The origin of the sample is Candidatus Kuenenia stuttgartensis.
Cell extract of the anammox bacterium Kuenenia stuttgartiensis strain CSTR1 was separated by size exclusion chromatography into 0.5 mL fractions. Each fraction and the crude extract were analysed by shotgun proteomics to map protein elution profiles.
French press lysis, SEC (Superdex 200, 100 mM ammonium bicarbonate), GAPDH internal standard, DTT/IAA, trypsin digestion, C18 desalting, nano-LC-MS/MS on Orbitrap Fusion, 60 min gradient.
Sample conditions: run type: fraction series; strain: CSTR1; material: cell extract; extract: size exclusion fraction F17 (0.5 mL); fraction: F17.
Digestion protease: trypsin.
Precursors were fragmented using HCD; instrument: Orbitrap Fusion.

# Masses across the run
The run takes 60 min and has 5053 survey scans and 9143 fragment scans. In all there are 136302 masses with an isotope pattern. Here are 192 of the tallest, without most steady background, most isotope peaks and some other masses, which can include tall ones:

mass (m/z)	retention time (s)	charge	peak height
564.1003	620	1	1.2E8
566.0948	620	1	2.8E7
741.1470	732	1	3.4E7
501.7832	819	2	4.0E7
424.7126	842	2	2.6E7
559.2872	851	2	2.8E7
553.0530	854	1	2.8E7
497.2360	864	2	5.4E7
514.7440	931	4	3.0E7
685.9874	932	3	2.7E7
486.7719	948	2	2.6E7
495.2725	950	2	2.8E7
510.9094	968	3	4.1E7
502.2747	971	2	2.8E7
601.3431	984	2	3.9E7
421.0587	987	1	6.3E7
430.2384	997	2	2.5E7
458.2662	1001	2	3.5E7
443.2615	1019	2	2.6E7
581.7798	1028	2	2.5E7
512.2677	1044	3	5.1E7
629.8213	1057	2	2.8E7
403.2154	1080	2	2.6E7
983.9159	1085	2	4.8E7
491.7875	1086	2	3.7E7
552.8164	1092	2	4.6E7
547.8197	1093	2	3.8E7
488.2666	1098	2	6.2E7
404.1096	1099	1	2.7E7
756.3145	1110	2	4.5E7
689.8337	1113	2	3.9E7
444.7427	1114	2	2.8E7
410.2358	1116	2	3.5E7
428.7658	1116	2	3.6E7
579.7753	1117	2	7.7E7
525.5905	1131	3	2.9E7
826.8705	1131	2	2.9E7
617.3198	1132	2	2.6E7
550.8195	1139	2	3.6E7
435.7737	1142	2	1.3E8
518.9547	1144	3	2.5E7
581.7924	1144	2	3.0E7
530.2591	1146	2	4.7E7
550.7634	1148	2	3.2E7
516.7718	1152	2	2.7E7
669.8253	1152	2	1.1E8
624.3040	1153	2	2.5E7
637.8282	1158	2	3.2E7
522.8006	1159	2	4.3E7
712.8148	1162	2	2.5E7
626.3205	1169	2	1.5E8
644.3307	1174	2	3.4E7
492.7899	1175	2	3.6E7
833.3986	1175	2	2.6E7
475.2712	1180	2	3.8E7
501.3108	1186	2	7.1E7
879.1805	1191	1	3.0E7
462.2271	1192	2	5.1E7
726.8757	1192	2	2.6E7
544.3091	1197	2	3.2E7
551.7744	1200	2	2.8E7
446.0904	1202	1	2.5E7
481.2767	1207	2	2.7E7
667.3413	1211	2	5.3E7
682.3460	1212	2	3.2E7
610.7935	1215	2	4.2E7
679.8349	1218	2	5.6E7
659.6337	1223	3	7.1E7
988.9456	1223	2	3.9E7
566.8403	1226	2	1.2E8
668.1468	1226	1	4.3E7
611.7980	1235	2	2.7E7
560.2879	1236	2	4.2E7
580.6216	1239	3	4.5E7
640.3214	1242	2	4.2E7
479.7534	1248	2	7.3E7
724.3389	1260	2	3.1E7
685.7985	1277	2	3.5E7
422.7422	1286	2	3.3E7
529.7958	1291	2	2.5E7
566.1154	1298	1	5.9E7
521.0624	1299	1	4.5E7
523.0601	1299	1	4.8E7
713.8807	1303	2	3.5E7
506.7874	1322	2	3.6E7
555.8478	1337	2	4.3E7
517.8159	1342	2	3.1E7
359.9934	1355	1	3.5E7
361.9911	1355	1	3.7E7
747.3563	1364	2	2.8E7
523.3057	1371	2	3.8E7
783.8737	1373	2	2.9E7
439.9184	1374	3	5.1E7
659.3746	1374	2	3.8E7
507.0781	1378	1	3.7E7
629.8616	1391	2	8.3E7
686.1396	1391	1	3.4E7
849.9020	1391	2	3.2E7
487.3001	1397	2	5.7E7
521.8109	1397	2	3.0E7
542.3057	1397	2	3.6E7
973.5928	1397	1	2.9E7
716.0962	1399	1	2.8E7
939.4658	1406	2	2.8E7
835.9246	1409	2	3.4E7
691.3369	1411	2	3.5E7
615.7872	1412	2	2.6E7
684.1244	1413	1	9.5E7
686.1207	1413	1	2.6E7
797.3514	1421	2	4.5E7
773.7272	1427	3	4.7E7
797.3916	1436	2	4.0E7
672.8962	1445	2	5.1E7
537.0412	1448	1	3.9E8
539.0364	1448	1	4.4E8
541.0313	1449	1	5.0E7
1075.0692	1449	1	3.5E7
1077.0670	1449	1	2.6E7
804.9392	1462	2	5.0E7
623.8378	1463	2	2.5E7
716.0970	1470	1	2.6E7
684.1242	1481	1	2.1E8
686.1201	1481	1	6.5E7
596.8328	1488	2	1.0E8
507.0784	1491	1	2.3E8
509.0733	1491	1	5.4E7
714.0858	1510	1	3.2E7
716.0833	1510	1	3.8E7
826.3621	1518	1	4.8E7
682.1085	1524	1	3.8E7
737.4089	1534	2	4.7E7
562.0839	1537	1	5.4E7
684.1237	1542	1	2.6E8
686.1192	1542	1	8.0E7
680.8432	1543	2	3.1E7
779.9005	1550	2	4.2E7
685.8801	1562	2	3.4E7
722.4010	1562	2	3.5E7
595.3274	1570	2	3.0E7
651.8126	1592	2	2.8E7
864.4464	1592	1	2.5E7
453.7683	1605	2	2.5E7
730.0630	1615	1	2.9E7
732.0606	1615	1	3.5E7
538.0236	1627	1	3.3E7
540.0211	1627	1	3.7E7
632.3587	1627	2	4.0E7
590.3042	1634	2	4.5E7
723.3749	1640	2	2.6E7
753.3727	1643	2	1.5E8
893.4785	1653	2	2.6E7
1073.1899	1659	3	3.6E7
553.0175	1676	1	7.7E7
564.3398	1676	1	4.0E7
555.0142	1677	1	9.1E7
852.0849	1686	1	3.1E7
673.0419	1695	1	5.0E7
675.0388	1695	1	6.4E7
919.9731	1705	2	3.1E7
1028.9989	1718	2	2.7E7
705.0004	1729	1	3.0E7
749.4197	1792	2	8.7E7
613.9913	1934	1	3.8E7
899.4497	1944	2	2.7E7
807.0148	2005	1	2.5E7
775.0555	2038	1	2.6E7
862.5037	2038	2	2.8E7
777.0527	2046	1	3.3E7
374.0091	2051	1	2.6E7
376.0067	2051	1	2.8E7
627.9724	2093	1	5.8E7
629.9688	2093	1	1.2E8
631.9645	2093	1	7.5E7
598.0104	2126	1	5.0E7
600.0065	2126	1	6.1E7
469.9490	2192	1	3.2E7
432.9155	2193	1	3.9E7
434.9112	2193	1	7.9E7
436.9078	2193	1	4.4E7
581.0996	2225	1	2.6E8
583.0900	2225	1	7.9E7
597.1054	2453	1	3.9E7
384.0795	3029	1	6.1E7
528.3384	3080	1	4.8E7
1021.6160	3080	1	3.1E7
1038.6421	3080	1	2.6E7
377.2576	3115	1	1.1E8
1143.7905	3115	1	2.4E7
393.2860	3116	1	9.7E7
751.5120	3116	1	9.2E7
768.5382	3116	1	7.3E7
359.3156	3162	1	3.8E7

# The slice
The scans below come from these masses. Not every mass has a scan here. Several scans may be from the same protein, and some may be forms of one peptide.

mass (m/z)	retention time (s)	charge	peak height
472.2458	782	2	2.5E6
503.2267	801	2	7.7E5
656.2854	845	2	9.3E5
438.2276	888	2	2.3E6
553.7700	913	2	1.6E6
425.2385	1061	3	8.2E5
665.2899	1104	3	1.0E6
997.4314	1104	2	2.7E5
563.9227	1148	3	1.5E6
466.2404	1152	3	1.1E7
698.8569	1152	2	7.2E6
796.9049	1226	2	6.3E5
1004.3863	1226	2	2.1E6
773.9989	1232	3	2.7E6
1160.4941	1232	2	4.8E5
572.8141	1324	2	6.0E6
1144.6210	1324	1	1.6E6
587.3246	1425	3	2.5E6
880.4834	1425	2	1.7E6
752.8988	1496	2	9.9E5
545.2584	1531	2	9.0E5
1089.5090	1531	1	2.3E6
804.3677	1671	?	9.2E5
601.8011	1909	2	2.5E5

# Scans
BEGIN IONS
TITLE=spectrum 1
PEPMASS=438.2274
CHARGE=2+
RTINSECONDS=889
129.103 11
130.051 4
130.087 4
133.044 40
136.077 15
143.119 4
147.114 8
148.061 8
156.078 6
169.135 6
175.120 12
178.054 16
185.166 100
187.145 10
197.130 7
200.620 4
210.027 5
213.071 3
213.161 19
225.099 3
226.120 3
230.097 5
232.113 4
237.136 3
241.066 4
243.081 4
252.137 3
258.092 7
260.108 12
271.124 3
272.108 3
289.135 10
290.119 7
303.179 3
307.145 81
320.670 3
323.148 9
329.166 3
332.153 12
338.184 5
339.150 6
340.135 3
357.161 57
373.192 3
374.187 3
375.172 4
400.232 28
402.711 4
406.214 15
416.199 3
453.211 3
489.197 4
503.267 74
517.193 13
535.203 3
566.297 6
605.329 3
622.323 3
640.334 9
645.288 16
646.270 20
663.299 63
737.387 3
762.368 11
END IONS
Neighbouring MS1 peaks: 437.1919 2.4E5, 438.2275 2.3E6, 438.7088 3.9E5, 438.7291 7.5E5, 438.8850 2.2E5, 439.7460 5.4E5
Suggested sequence: LVC(cam)PVC(cam)K [firm]
Protein: Sulfatase-modifying factor enzyme-like domain-containing protein (KsCSTR_29550, A0A6G7GSK6, Kuenenia stuttgartiensis)
Marked peaks:
  129.103 y1-H2O
  130.087 y1-NH3
  133.044 immonium C(cam)
  147.114 y1
  169.135 int PV-CO
  185.166 a2
  197.130 int PV
  213.161 b2
  230.097 int C(cam)P-CO
  232.113 int VC(cam)-CO
  252.137 y4++
  258.092 int C(cam)P
  260.108 int VC(cam)
  289.135 y2-H2O
  290.119 y2-NH3
  307.145 y2
  332.153 y5++
  357.161 int VC(cam)P
  373.192 b3
  406.214 y3
  503.267 y4
  517.193 int C(cam)PVC(cam)
  646.270 y5-NH3
  663.299 y5
  762.368 y6

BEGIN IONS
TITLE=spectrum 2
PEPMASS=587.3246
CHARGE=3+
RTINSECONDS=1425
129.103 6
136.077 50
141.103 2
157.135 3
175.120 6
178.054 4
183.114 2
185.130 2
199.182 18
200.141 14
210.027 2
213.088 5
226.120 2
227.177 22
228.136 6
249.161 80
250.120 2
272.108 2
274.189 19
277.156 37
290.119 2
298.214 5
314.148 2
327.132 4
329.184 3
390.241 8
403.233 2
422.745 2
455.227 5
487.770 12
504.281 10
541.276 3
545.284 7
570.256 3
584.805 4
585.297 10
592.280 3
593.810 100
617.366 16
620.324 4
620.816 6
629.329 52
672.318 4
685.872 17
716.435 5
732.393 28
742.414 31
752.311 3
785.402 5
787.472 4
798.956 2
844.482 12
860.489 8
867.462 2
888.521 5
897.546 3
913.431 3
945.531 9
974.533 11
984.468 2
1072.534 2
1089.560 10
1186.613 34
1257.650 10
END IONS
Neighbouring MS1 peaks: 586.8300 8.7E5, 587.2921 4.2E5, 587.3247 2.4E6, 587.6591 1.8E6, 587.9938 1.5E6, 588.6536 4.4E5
Suggested sequence: YIILAPDNKDITEVR [firm]
Protein: Sulfatase-modifying factor enzyme-like domain-containing protein (KsCSTR_29550, A0A6G7GSK6, Kuenenia stuttgartiensis)
Marked peaks:
  136.077 immonium Y
  157.135 int LA-CO
  175.120 y1
  185.130 int LA
  199.182 int II-CO
  213.088 int PD
  227.177 int II
  249.161 a2
  274.189 y2
  277.156 b2
  298.214 int ILA
  327.132 int PDN
  390.241 b3
  403.233 y3
  455.227 int PDNK
  487.770 y8++
  504.281 y4
  545.284 y9++
  570.256 int PDNKD
  584.805 y10-H2O++
  585.297 y10-NH3++
  593.810 y10++
  617.366 y5
  620.324 y11-H2O++
  620.816 y11-NH3++
  629.329 y11++
  685.872 y12++
  732.393 y6
  742.414 y13++
  798.956 y14++
  860.489 y7
  974.533 y8
  1072.534 y9-NH3
  1089.560 y9
  1186.613 y10
  1257.650 y11

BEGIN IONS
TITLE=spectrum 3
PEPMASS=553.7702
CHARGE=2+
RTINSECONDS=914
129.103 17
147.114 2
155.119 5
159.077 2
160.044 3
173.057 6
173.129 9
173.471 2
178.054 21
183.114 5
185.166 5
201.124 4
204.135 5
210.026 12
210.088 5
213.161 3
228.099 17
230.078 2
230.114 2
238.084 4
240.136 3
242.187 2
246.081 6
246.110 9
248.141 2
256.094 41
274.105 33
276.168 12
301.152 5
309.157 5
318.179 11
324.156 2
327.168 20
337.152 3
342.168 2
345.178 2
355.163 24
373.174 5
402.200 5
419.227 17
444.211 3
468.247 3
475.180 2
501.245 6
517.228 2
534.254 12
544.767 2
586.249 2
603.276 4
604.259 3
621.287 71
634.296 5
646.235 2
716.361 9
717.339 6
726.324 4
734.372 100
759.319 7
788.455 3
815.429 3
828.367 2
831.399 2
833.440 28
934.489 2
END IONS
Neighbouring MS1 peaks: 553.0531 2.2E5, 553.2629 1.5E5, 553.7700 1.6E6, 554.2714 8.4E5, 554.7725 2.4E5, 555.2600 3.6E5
Suggested sequence: DGTVLSDTNGK [firm]
Protein: Sulfatase-modifying factor enzyme-like domain-containing protein (KsCSTR_29550, A0A6G7GSK6, Kuenenia stuttgartiensis)
Marked peaks:
  129.103 y1-H2O
  147.114 y1
  159.077 int GT
  173.057 b2
  173.129 int TV-CO
  183.114 int TV-H2O
  185.166 int VL-CO
  201.124 int TV
  204.135 y2
  213.161 int VL
  246.110 a3
  256.094 b3-H2O
  274.105 b3
  301.152 y3-NH3
  318.179 y3
  345.178 a4
  355.163 b4-H2O
  373.174 b4
  402.200 y4-NH3
  419.227 y4
  468.247 b5-H2O
  517.228 y5-NH3
  534.254 y5
  544.767 precursor-H2O++
  603.276 y6-H2O
  604.259 y6-NH3
  621.287 y6
  716.361 y7-H2O
  717.339 y7-NH3
  734.372 y7
  815.429 y8-H2O
  833.440 y8
  934.489 y9

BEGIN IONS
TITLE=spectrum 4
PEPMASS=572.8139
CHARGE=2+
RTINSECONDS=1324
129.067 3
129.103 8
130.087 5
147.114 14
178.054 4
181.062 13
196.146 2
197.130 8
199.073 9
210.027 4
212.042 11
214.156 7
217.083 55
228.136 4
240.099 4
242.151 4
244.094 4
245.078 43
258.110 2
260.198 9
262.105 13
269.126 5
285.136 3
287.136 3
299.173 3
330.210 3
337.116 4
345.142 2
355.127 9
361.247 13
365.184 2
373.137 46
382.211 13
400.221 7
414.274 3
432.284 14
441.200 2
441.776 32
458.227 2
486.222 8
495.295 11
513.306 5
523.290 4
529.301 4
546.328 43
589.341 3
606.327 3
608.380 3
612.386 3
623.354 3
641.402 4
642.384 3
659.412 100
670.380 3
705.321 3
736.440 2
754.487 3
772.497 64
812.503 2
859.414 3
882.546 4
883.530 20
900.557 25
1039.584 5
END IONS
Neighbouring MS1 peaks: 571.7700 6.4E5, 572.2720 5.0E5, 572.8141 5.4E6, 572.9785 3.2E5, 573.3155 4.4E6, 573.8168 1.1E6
Suggested sequence: DEQILNATIK [firm]
Protein: Sulfatase-modifying factor enzyme-like domain-containing protein (KsCSTR_29550, A0A6G7GSK6, Kuenenia stuttgartiensis)
Marked peaks:
  129.103 y1-H2O
  130.087 y1-NH3
  147.114 y1
  214.156 int QI-CO
  217.083 a2
  228.136 int LN
  240.099 int EQ-H2O
  242.151 int QI
  245.078 b2
  258.110 int EQ
  260.198 y2
  269.126 int NAT-H2O
  287.136 int NAT
  299.173 int LNA
  330.210 y6++
  345.142 a3
  355.127 b3-H2O
  361.247 y3
  373.137 b3
  400.221 int LNAT
  414.274 y4-H2O
  432.284 y4
  441.776 y8-H2O++
  458.227 a4
  486.222 b4
  529.301 y5-NH3
  546.328 y5
  641.402 y6-H2O
  642.384 y6-NH3
  659.412 y6
  754.487 y7-H2O
  772.497 y7
  882.546 y8-H2O
  883.530 y8-NH3
  900.557 y8

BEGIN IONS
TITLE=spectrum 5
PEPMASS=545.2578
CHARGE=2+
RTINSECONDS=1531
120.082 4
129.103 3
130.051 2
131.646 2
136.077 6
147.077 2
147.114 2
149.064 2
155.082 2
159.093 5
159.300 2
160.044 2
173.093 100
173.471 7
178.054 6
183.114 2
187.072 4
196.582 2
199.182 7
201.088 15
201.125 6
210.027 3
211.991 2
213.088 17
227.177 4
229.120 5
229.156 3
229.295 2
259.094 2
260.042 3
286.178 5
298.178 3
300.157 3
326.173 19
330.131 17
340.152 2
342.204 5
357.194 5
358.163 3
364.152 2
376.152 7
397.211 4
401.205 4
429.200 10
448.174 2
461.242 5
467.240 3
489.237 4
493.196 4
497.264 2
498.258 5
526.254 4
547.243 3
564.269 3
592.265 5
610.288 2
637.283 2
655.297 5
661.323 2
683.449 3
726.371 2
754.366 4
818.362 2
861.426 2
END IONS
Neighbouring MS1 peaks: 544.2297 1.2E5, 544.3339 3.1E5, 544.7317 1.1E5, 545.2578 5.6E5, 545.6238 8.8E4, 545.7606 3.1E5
Suggested sequence: AEEVYPDLPG [firm]
Protein: Sulfatase-modifying factor enzyme-like domain-containing protein (KsCSTR_29550, A0A6G7GSK6, Kuenenia stuttgartiensis)
Marked peaks:
  136.077 immonium Y
  155.082 y2-H2O
  173.093 y2
  201.088 b2
  201.125 int EV-CO
  213.088 int PD
  229.120 int EV
  259.094 int EE
  286.178 y3
  326.173 int PDL
  330.131 b3
  340.152 int EEV-H2O
  358.163 int EEV
  376.152 int YPD
  401.205 y4
  429.200 b4
  489.237 int EVYP
  498.258 y5
  564.269 a5
  592.265 b5
  661.323 y6

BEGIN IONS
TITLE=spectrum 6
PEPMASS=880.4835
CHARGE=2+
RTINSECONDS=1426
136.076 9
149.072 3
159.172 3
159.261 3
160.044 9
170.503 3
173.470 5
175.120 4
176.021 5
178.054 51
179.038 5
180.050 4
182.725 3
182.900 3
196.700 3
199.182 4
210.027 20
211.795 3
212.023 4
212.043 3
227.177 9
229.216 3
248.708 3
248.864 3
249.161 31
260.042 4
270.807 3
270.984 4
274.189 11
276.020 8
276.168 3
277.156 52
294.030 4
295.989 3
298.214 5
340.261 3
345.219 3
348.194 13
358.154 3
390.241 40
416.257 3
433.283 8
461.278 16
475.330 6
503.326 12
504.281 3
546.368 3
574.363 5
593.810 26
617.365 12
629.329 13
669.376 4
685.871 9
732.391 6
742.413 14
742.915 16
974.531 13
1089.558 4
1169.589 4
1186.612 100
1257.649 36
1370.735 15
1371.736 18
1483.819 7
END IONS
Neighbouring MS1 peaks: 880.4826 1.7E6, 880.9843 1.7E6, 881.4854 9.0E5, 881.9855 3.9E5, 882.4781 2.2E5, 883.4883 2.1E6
The same neutral mass as scan 2, at another charge and at about the same time. Shared peaks include scan 2's y8, y9, y10, y10++, y11, y11++, y12++ and y13++.
Suggested sequence: YIILAPDNKDITEVR [firm]
Protein: Sulfatase-modifying factor enzyme-like domain-containing protein (KsCSTR_29550, A0A6G7GSK6, Kuenenia stuttgartiensis)
Marked peaks:
  136.076 immonium Y
  175.120 y1
  199.182 int II-CO
  227.177 int II
  249.161 a2
  274.189 y2
  277.156 b2
  298.214 int ILA
  340.261 int IIL
  390.241 b3
  475.330 a4
  503.326 b4
  504.281 y4
  546.368 a5
  574.363 b5
  593.810 y10++
  617.365 y5
  629.329 y11++
  685.871 y12++
  732.391 y6
  742.413 y13++
  742.915 y13++ M+1
  974.531 y8
  1089.558 y9
  1169.589 y10-NH3
  1186.612 y10
  1257.649 y11
  1370.735 y12
  1371.736 y12 M+1
  1483.819 y13

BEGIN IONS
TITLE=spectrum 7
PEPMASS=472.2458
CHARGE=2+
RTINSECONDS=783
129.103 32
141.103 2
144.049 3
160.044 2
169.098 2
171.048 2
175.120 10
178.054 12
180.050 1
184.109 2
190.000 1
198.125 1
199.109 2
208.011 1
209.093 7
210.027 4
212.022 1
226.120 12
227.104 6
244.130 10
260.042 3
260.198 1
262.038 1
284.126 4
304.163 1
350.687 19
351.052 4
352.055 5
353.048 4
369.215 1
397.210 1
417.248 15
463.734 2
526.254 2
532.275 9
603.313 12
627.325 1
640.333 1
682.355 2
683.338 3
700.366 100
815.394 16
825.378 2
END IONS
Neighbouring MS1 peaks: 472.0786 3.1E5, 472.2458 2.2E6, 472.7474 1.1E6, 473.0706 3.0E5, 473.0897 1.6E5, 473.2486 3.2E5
Suggested sequence: KDPADLER [firm]
Protein: Sulfatase-modifying factor enzyme-like domain-containing protein (KsCSTR_29550, A0A6G7GSK6, Kuenenia stuttgartiensis)
Marked peaks:
  141.103 int PA-CO
  169.098 int PA
  175.120 y1
  226.120 b2-H2O
  227.104 b2-NH3
  244.130 b2
  284.126 int DPA
  304.163 y2
  350.687 y6++
  397.210 int PADL
  417.248 y3
  463.734 precursor-NH3++
  526.254 int PADLE
  532.275 y4
  603.313 y5
  640.333 b6
  682.355 y6-H2O
  683.338 y6-NH3
  700.366 y6
  815.394 y7

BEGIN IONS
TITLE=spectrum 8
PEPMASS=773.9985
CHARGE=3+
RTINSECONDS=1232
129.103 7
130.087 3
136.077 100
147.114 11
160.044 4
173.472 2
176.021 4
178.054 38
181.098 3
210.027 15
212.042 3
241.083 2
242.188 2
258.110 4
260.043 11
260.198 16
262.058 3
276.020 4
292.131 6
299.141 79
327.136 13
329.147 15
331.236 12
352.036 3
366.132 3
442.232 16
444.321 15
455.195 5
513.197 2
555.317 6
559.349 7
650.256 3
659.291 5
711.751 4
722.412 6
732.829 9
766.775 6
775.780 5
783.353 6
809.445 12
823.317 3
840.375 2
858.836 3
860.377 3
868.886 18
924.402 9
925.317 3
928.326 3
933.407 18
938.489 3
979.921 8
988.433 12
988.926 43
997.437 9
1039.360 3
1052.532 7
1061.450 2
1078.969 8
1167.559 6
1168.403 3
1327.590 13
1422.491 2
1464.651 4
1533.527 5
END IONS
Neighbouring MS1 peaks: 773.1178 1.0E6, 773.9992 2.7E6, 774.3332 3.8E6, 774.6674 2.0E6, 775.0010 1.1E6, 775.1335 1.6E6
Suggested sequence: YYQEGNTHC(cam)DNESYDLALK [firm]
Protein: Sulfatase-modifying factor enzyme-like domain-containing protein (KsCSTR_29550, A0A6G7GSK6, Kuenenia stuttgartiensis)
Marked peaks:
  129.103 y1-H2O
  130.087 y1-NH3
  136.077 immonium Y
  147.114 y1
  242.188 y2-H2O
  258.110 int QE
  260.198 y2
  292.131 int YQ
  299.141 a2
  327.136 b2
  331.236 y3
  366.132 int SYD
  444.321 y4
  455.195 b3
  559.349 y5
  722.412 y6
  732.829 y12++
  783.353 y13++
  809.445 y7
  840.375 y14++
  860.377 y15-NH3++
  868.886 y15++
  924.402 y16-H2O++
  933.407 y16++
  938.489 y8
  988.433 y17-H2O++
  988.926 y17-NH3++
  997.437 y17++
  1052.532 y9
  1078.969 y18++
  1167.559 y10
  1327.590 y11
  1464.651 y12

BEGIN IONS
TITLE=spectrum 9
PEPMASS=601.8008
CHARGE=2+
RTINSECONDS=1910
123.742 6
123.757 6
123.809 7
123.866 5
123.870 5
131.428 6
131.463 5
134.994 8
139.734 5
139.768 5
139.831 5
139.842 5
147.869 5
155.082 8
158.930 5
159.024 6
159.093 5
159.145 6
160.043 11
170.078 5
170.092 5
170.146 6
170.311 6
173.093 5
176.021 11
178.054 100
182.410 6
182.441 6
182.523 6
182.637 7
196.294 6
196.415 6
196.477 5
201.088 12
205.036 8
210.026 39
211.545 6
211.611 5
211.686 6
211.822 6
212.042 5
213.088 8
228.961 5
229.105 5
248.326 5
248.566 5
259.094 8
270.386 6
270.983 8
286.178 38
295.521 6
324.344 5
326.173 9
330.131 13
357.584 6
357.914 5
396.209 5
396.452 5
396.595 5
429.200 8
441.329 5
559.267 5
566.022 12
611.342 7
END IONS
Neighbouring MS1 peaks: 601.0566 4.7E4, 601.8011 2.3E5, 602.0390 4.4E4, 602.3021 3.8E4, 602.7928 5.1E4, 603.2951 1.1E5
Relative to scan 5, this peptide measures about 113.09 Da heavier. The peaks in common include that scan's b2, b3 and b4. Moved by the same mass: scan 5's y2 to 286.178 (y3 here), y5 to 611.342 (y6 here).
Suggested sequence: AEEVYPDLPGL [fair]
Protein: Sulfatase-modifying factor enzyme-like domain-containing protein (KsCSTR_29550, A0A6G7GSK6, Kuenenia stuttgartiensis), if the peptide is right
Marked peaks:
  173.093 a2
  201.088 b2
  286.178 y3
  330.131 b3
  429.200 b4
  611.342 y6

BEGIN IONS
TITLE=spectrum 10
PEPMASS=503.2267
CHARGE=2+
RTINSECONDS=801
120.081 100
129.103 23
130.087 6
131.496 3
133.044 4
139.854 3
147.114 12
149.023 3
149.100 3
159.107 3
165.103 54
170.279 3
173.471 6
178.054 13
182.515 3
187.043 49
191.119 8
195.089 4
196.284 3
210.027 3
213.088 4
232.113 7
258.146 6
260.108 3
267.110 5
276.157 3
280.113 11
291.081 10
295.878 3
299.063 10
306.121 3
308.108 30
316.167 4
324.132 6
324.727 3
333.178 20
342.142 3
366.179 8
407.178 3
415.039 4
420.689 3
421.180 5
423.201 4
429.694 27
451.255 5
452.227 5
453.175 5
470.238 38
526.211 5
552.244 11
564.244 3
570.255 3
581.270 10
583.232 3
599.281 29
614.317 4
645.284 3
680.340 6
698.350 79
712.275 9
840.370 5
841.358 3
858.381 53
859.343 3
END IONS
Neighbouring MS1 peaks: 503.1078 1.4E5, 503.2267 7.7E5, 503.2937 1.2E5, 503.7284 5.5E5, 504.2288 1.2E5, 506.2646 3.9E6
Suggested sequence: FC(cam)VEHGEK [firm]
Protein: Sulfatase-modifying factor enzyme-like domain-containing protein (KsCSTR_29550, A0A6G7GSK6, Kuenenia stuttgartiensis)
Marked peaks:
  120.081 immonium F
  129.103 y1-H2O
  130.087 y1-NH3
  133.044 immonium C(cam)
  147.114 y1
  195.089 int HG
  232.113 int C(cam)V-CO
  258.146 y2-H2O
  260.108 int C(cam)V
  267.110 int EH
  276.157 y2
  280.113 a2
  306.121 int EHG-H2O
  308.108 b2
  324.132 int EHG
  333.178 y3
  366.179 int VEH
  407.178 b3
  420.689 y7-H2O++
  421.180 y7-NH3++
  423.201 int VEHG
  429.694 y7++
  452.227 y4-H2O
  453.175 int EHGE
  470.238 y4
  526.211 int C(cam)VEH
  581.270 y5-H2O
  599.281 y5
  680.340 y6-H2O
  698.350 y6
  840.370 y7-H2O
  841.358 y7-NH3
  858.381 y7
  859.343 b7

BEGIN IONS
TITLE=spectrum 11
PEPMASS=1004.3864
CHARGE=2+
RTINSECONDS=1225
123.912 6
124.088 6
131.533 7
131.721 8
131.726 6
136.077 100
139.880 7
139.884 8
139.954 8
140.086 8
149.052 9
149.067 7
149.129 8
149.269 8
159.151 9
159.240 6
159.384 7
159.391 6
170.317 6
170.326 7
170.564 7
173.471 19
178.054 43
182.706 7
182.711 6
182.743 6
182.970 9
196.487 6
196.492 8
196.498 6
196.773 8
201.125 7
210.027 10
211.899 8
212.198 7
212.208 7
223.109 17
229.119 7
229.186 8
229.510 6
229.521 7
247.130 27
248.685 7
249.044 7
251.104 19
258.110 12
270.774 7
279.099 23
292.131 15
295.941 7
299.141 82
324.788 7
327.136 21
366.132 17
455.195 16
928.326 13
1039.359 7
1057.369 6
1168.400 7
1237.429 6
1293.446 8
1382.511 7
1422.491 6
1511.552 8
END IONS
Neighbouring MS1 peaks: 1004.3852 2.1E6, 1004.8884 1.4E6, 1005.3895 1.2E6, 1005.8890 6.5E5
Compared with scan 8, the neutral mass is about 312.22 Da lighter. Shared peaks include scan 8's b2 and b3. Moved by the same mass: that scan's y5 to 247.130 (y2 here).
Suggested sequence: YYQEGNTHC(cam)DNESYDL [fair]
Protein: Sulfatase-modifying factor enzyme-like domain-containing protein (KsCSTR_29550, A0A6G7GSK6, Kuenenia stuttgartiensis), if the peptide is right
Marked peaks:
  136.077 immonium Y
  229.119 y2-H2O
  247.130 y2
  299.141 a2
  327.136 b2
  366.132 int SYD
  455.195 b3
  1382.511 b11
  1511.552 b12

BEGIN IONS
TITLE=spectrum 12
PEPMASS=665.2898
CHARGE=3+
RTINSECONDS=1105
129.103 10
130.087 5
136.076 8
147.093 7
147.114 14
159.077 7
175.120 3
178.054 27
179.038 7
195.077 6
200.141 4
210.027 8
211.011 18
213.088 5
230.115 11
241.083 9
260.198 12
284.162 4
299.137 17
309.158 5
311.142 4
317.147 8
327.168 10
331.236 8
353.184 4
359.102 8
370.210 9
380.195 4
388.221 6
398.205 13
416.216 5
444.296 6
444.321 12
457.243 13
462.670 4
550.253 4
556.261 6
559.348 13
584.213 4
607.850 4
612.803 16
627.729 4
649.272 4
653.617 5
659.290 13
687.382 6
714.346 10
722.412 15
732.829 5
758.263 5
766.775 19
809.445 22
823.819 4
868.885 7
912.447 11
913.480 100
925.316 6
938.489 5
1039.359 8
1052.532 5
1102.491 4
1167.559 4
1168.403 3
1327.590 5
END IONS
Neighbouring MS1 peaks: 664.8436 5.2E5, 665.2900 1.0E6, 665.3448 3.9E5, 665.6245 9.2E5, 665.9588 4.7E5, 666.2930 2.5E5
Relative to scan 8, the neutral mass is about 326.13 Da lighter. Recurring here: scan 8's y6, y7, y8, y9, y10, y11, y12++ and y15++.
Suggested sequence: QEGNTHC(cam)DNESYDLALK [firm]
Protein: Sulfatase-modifying factor enzyme-like domain-containing protein (KsCSTR_29550, A0A6G7GSK6, Kuenenia stuttgartiensis)
Marked peaks:
  129.103 y1-H2O
  130.087 y1-NH3
  136.076 immonium Y
  147.114 y1
  230.115 a2
  241.083 b2-NH3
  260.198 y2
  331.236 y3
  444.321 y4
  462.670 b8-H2O++
  559.348 y5
  584.213 b10-H2O++
  627.729 b11-H2O++
  649.272 b6-H2O
  659.290 precursor-H2O+++
  722.412 y6
  732.829 y12++
  766.775 b13-H2O++
  809.445 y7
  868.885 y15++
  925.316 b8-NH3
  938.489 y8
  1039.359 b9-NH3
  1052.532 y9
  1167.559 y10
  1168.403 b10-NH3
  1327.590 y11

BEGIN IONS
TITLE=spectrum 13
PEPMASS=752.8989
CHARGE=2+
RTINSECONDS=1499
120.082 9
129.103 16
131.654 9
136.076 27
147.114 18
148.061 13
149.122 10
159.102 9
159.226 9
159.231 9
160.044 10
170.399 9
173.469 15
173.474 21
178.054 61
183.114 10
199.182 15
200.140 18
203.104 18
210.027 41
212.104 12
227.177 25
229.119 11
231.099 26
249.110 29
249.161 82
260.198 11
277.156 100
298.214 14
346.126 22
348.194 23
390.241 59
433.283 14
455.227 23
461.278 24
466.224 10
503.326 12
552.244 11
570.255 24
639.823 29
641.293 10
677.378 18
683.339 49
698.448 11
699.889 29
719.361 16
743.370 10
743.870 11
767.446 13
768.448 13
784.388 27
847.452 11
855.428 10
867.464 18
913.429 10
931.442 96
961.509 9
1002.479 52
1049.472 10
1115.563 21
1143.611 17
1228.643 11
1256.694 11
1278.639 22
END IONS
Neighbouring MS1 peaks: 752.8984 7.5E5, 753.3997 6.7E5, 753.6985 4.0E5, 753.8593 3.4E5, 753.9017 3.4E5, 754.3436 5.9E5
Compared with scan 2, the neutral mass is about 255.17 Da lighter. Recurring here: scan 2's b2 and b3. Moved by the same mass, divided by the ion's charge: that scan's y3 to 148.061 (y1 here), y4 to 249.110 (y2 here), y8 to 719.361 (y6 here), y10 to 931.442 (y8 here), y10++ to 466.224 (y8++ here).
Suggested sequence: YIILAPDNKDITE [firm]
Protein: Sulfatase-modifying factor enzyme-like domain-containing protein (KsCSTR_29550, A0A6G7GSK6, Kuenenia stuttgartiensis)
Marked peaks:
  136.076 immonium Y
  148.061 y1
  199.182 int II-CO
  227.177 int II
  229.119 int DI
  231.099 y2-H2O
  249.110 y2
  249.161 a2
  277.156 b2
  298.214 int ILA
  390.241 b3
  455.227 int PDNK
  466.224 y8++
  503.326 b4
  570.255 int PDNKD
  683.339 int PDNKDI
  719.361 y6
  913.429 y8-H2O
  931.442 y8
  1002.479 y9
  1115.563 y10
  1143.611 b10
  1228.643 y11
  1256.694 b11

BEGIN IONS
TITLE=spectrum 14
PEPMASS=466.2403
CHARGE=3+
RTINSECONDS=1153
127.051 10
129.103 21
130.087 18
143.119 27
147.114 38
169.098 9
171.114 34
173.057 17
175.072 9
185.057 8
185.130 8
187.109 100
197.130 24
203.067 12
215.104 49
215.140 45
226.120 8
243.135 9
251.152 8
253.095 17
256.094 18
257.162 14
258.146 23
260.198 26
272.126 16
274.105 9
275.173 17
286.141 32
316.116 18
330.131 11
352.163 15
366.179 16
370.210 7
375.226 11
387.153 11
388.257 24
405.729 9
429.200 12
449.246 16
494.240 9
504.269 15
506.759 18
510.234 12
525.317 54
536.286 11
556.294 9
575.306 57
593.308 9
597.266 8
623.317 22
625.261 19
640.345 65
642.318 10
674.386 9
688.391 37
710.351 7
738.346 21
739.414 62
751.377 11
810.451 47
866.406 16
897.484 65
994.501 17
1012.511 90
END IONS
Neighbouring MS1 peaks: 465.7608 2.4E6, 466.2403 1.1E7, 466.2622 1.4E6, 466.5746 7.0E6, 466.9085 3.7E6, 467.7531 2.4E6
Suggested sequence: LGDVDSAVDHLQK [firm]
Protein: Sulfatase-modifying factor enzyme-like domain-containing protein (KsCSTR_29550, A0A6G7GSK6, Kuenenia stuttgartiensis)
Marked peaks:
  129.103 y1-H2O
  130.087 y1-NH3
  143.119 a2
  147.114 y1
  171.114 b2
  173.057 int GD
  175.072 int DS-CO
  185.057 int DS-H2O
  187.109 int DV-CO
  203.067 int DS
  215.104 int DV
  251.152 int HL
  253.095 int DH
  256.094 int DSA-H2O
  257.162 y2-H2O
  258.146 a3
  272.126 int GDV
  274.105 int DSA
  275.173 y2
  286.141 b3
  330.131 int DVD
  352.163 int VDH
  366.179 int DHL
  370.210 y6++
  387.153 int GDVD
  388.257 y3
  405.729 y7++
  449.246 y8++
  494.240 int DHLQ
  506.759 y9++
  525.317 y4
  556.294 y10++
  623.317 y5-NH3
  640.345 y5
  642.318 y12++
  739.414 y6
  810.451 y7
  897.484 y8
  994.501 y9-H2O
  1012.511 y9

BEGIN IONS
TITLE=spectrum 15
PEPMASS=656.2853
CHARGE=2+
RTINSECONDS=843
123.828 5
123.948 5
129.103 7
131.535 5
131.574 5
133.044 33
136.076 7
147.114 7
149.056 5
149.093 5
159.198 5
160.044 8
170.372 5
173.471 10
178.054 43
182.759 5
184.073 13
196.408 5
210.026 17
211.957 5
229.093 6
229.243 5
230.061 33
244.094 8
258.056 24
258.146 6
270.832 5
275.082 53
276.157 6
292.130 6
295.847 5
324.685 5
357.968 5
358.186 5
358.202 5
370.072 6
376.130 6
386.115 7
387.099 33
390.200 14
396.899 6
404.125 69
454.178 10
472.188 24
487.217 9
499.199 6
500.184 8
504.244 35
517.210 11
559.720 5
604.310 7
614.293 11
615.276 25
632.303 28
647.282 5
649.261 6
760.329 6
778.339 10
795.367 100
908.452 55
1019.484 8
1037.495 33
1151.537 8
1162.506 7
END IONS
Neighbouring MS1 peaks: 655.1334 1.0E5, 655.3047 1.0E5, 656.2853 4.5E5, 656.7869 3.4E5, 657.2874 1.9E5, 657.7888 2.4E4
Suggested sequence: C(cam)NELYQNNEK [firm]
Protein: Sulfatase-modifying factor enzyme-like domain-containing protein (KsCSTR_29550, A0A6G7GSK6, Kuenenia stuttgartiensis)
Marked peaks:
  129.103 y1-H2O
  133.044 a1
  136.076 immonium Y
  147.114 y1
  229.093 int NN
  244.094 int NE
  258.056 b2-NH3
  258.146 y2-H2O
  275.082 b2
  276.157 y2
  292.130 int YQ
  376.130 a3
  386.115 b3-H2O
  387.099 b3-NH3
  390.200 y3
  404.125 b3
  487.217 y4-NH3
  499.199 b4-H2O
  500.184 b4-NH3
  504.244 y4
  517.210 b4
  614.293 y5-H2O
  615.276 y5-NH3
  632.303 y5
  647.282 precursor-H2O++
  778.339 y6-NH3
  795.367 y6
  908.452 y7
  1019.484 y8-H2O
  1037.495 y8
  1151.537 y9

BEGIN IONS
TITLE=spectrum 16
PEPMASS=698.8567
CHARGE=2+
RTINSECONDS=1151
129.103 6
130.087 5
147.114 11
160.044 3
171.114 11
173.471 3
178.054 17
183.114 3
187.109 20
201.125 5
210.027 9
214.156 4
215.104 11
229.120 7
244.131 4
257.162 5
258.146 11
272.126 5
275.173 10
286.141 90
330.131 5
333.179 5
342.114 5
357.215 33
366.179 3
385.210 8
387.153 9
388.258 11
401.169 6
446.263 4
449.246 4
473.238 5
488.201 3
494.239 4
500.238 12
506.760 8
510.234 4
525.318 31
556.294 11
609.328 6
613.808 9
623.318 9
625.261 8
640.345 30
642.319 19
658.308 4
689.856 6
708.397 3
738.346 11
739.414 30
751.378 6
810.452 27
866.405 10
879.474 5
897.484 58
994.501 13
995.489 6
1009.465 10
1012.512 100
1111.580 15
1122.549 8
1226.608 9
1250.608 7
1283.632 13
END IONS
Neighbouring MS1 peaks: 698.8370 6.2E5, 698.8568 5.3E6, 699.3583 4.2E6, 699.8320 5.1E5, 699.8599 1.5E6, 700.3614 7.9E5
Same neutral mass as scan 14, in a different charge state and at about the same time. Shared peaks include scan 14's y6, y7, y8, y8++, y9, y9++, y10++ and y12++.
Suggested sequence: LGDVDSAVDHLQK [firm]
Protein: Sulfatase-modifying factor enzyme-like domain-containing protein (KsCSTR_29550, A0A6G7GSK6, Kuenenia stuttgartiensis)
Marked peaks:
  129.103 y1-H2O
  130.087 y1-NH3
  147.114 y1
  171.114 b2
  187.109 int DV-CO
  215.104 int DV
  257.162 y2-H2O
  258.146 a3
  272.126 int GDV
  275.173 y2
  286.141 b3
  330.131 int DVD
  357.215 a4
  366.179 int DHL
  385.210 b4
  387.153 int GDVD
  388.258 y3
  449.246 y8++
  494.239 int DHLQ
  500.238 b5
  506.760 y9++
  525.318 y4
  556.294 y10++
  613.808 y11++
  623.318 y5-NH3
  640.345 y5
  642.319 y12++
  658.308 b7
  689.856 precursor-H2O++
  739.414 y6
  810.452 y7
  879.474 y8-H2O
  897.484 y8
  994.501 y9-H2O
  995.489 y9-NH3
  1009.465 b10
  1012.512 y9
  1111.580 y10
  1122.549 b11
  1226.608 y11
  1250.608 b12
  1283.632 y12

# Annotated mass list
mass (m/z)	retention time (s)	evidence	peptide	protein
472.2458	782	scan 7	KDPADLER	Sulfatase-modifying factor enzyme-like domain-containing protein (A0A6G7GSK6)
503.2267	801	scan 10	FC(cam)VEHGEK	Sulfatase-modifying factor enzyme-like domain-containing protein (A0A6G7GSK6)
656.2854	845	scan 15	C(cam)NELYQNNEK	Sulfatase-modifying factor enzyme-like domain-containing protein (A0A6G7GSK6)
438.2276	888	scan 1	LVC(cam)PVC(cam)K	Sulfatase-modifying factor enzyme-like domain-containing protein (A0A6G7GSK6)
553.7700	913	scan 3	DGTVLSDTNGK	Sulfatase-modifying factor enzyme-like domain-containing protein (A0A6G7GSK6)
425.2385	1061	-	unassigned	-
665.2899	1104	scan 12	QEGNTHC(cam)DNESYDLALK	Sulfatase-modifying factor enzyme-like domain-containing protein (A0A6G7GSK6)
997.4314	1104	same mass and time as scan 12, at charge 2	QEGNTHC(cam)DNESYDLALK	Sulfatase-modifying factor enzyme-like domain-containing protein (A0A6G7GSK6)
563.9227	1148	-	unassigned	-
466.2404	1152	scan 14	LGDVDSAVDHLQK	Sulfatase-modifying factor enzyme-like domain-containing protein (A0A6G7GSK6)
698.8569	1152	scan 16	LGDVDSAVDHLQK	Sulfatase-modifying factor enzyme-like domain-containing protein (A0A6G7GSK6)
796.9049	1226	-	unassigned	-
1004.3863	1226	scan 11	YYQEGNTHC(cam)DNESYDL (uncertain)	Sulfatase-modifying factor enzyme-like domain-containing protein (A0A6G7GSK6), if the peptide is right
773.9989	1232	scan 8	YYQEGNTHC(cam)DNESYDLALK	Sulfatase-modifying factor enzyme-like domain-containing protein (A0A6G7GSK6)
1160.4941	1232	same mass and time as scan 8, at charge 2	YYQEGNTHC(cam)DNESYDLALK	Sulfatase-modifying factor enzyme-like domain-containing protein (A0A6G7GSK6)
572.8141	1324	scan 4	DEQILNATIK	Sulfatase-modifying factor enzyme-like domain-containing protein (A0A6G7GSK6)
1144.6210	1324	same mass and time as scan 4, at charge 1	DEQILNATIK	Sulfatase-modifying factor enzyme-like domain-containing protein (A0A6G7GSK6)
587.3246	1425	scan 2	YIILAPDNKDITEVR	Sulfatase-modifying factor enzyme-like domain-containing protein (A0A6G7GSK6)
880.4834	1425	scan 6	YIILAPDNKDITEVR	Sulfatase-modifying factor enzyme-like domain-containing protein (A0A6G7GSK6)
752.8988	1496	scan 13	YIILAPDNKDITE	Sulfatase-modifying factor enzyme-like domain-containing protein (A0A6G7GSK6)
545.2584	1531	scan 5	AEEVYPDLPG	Sulfatase-modifying factor enzyme-like domain-containing protein (A0A6G7GSK6)
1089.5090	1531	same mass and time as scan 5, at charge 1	AEEVYPDLPG	Sulfatase-modifying factor enzyme-like domain-containing protein (A0A6G7GSK6)
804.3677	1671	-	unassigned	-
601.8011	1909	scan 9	AEEVYPDLPGL (uncertain)	Sulfatase-modifying factor enzyme-like domain-containing protein (A0A6G7GSK6), if the peptide is right

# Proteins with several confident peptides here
- Scans 1, 2, 3, 4, 5, 6, 7, 8, 10, 12, 13, 14, 15 and 16: 12 peptides of Sulfatase-modifying factor enzyme-like domain-containing protein (KsCSTR_29550, A0A6G7GSK6, Kuenenia stuttgartiensis). These scans cover residues 44-53, 58-67, 72-89, 98-105, 116-123, 131-149, 154-163 and 175-202 of its 476 residues. Scans 9 and 11 may belong here too.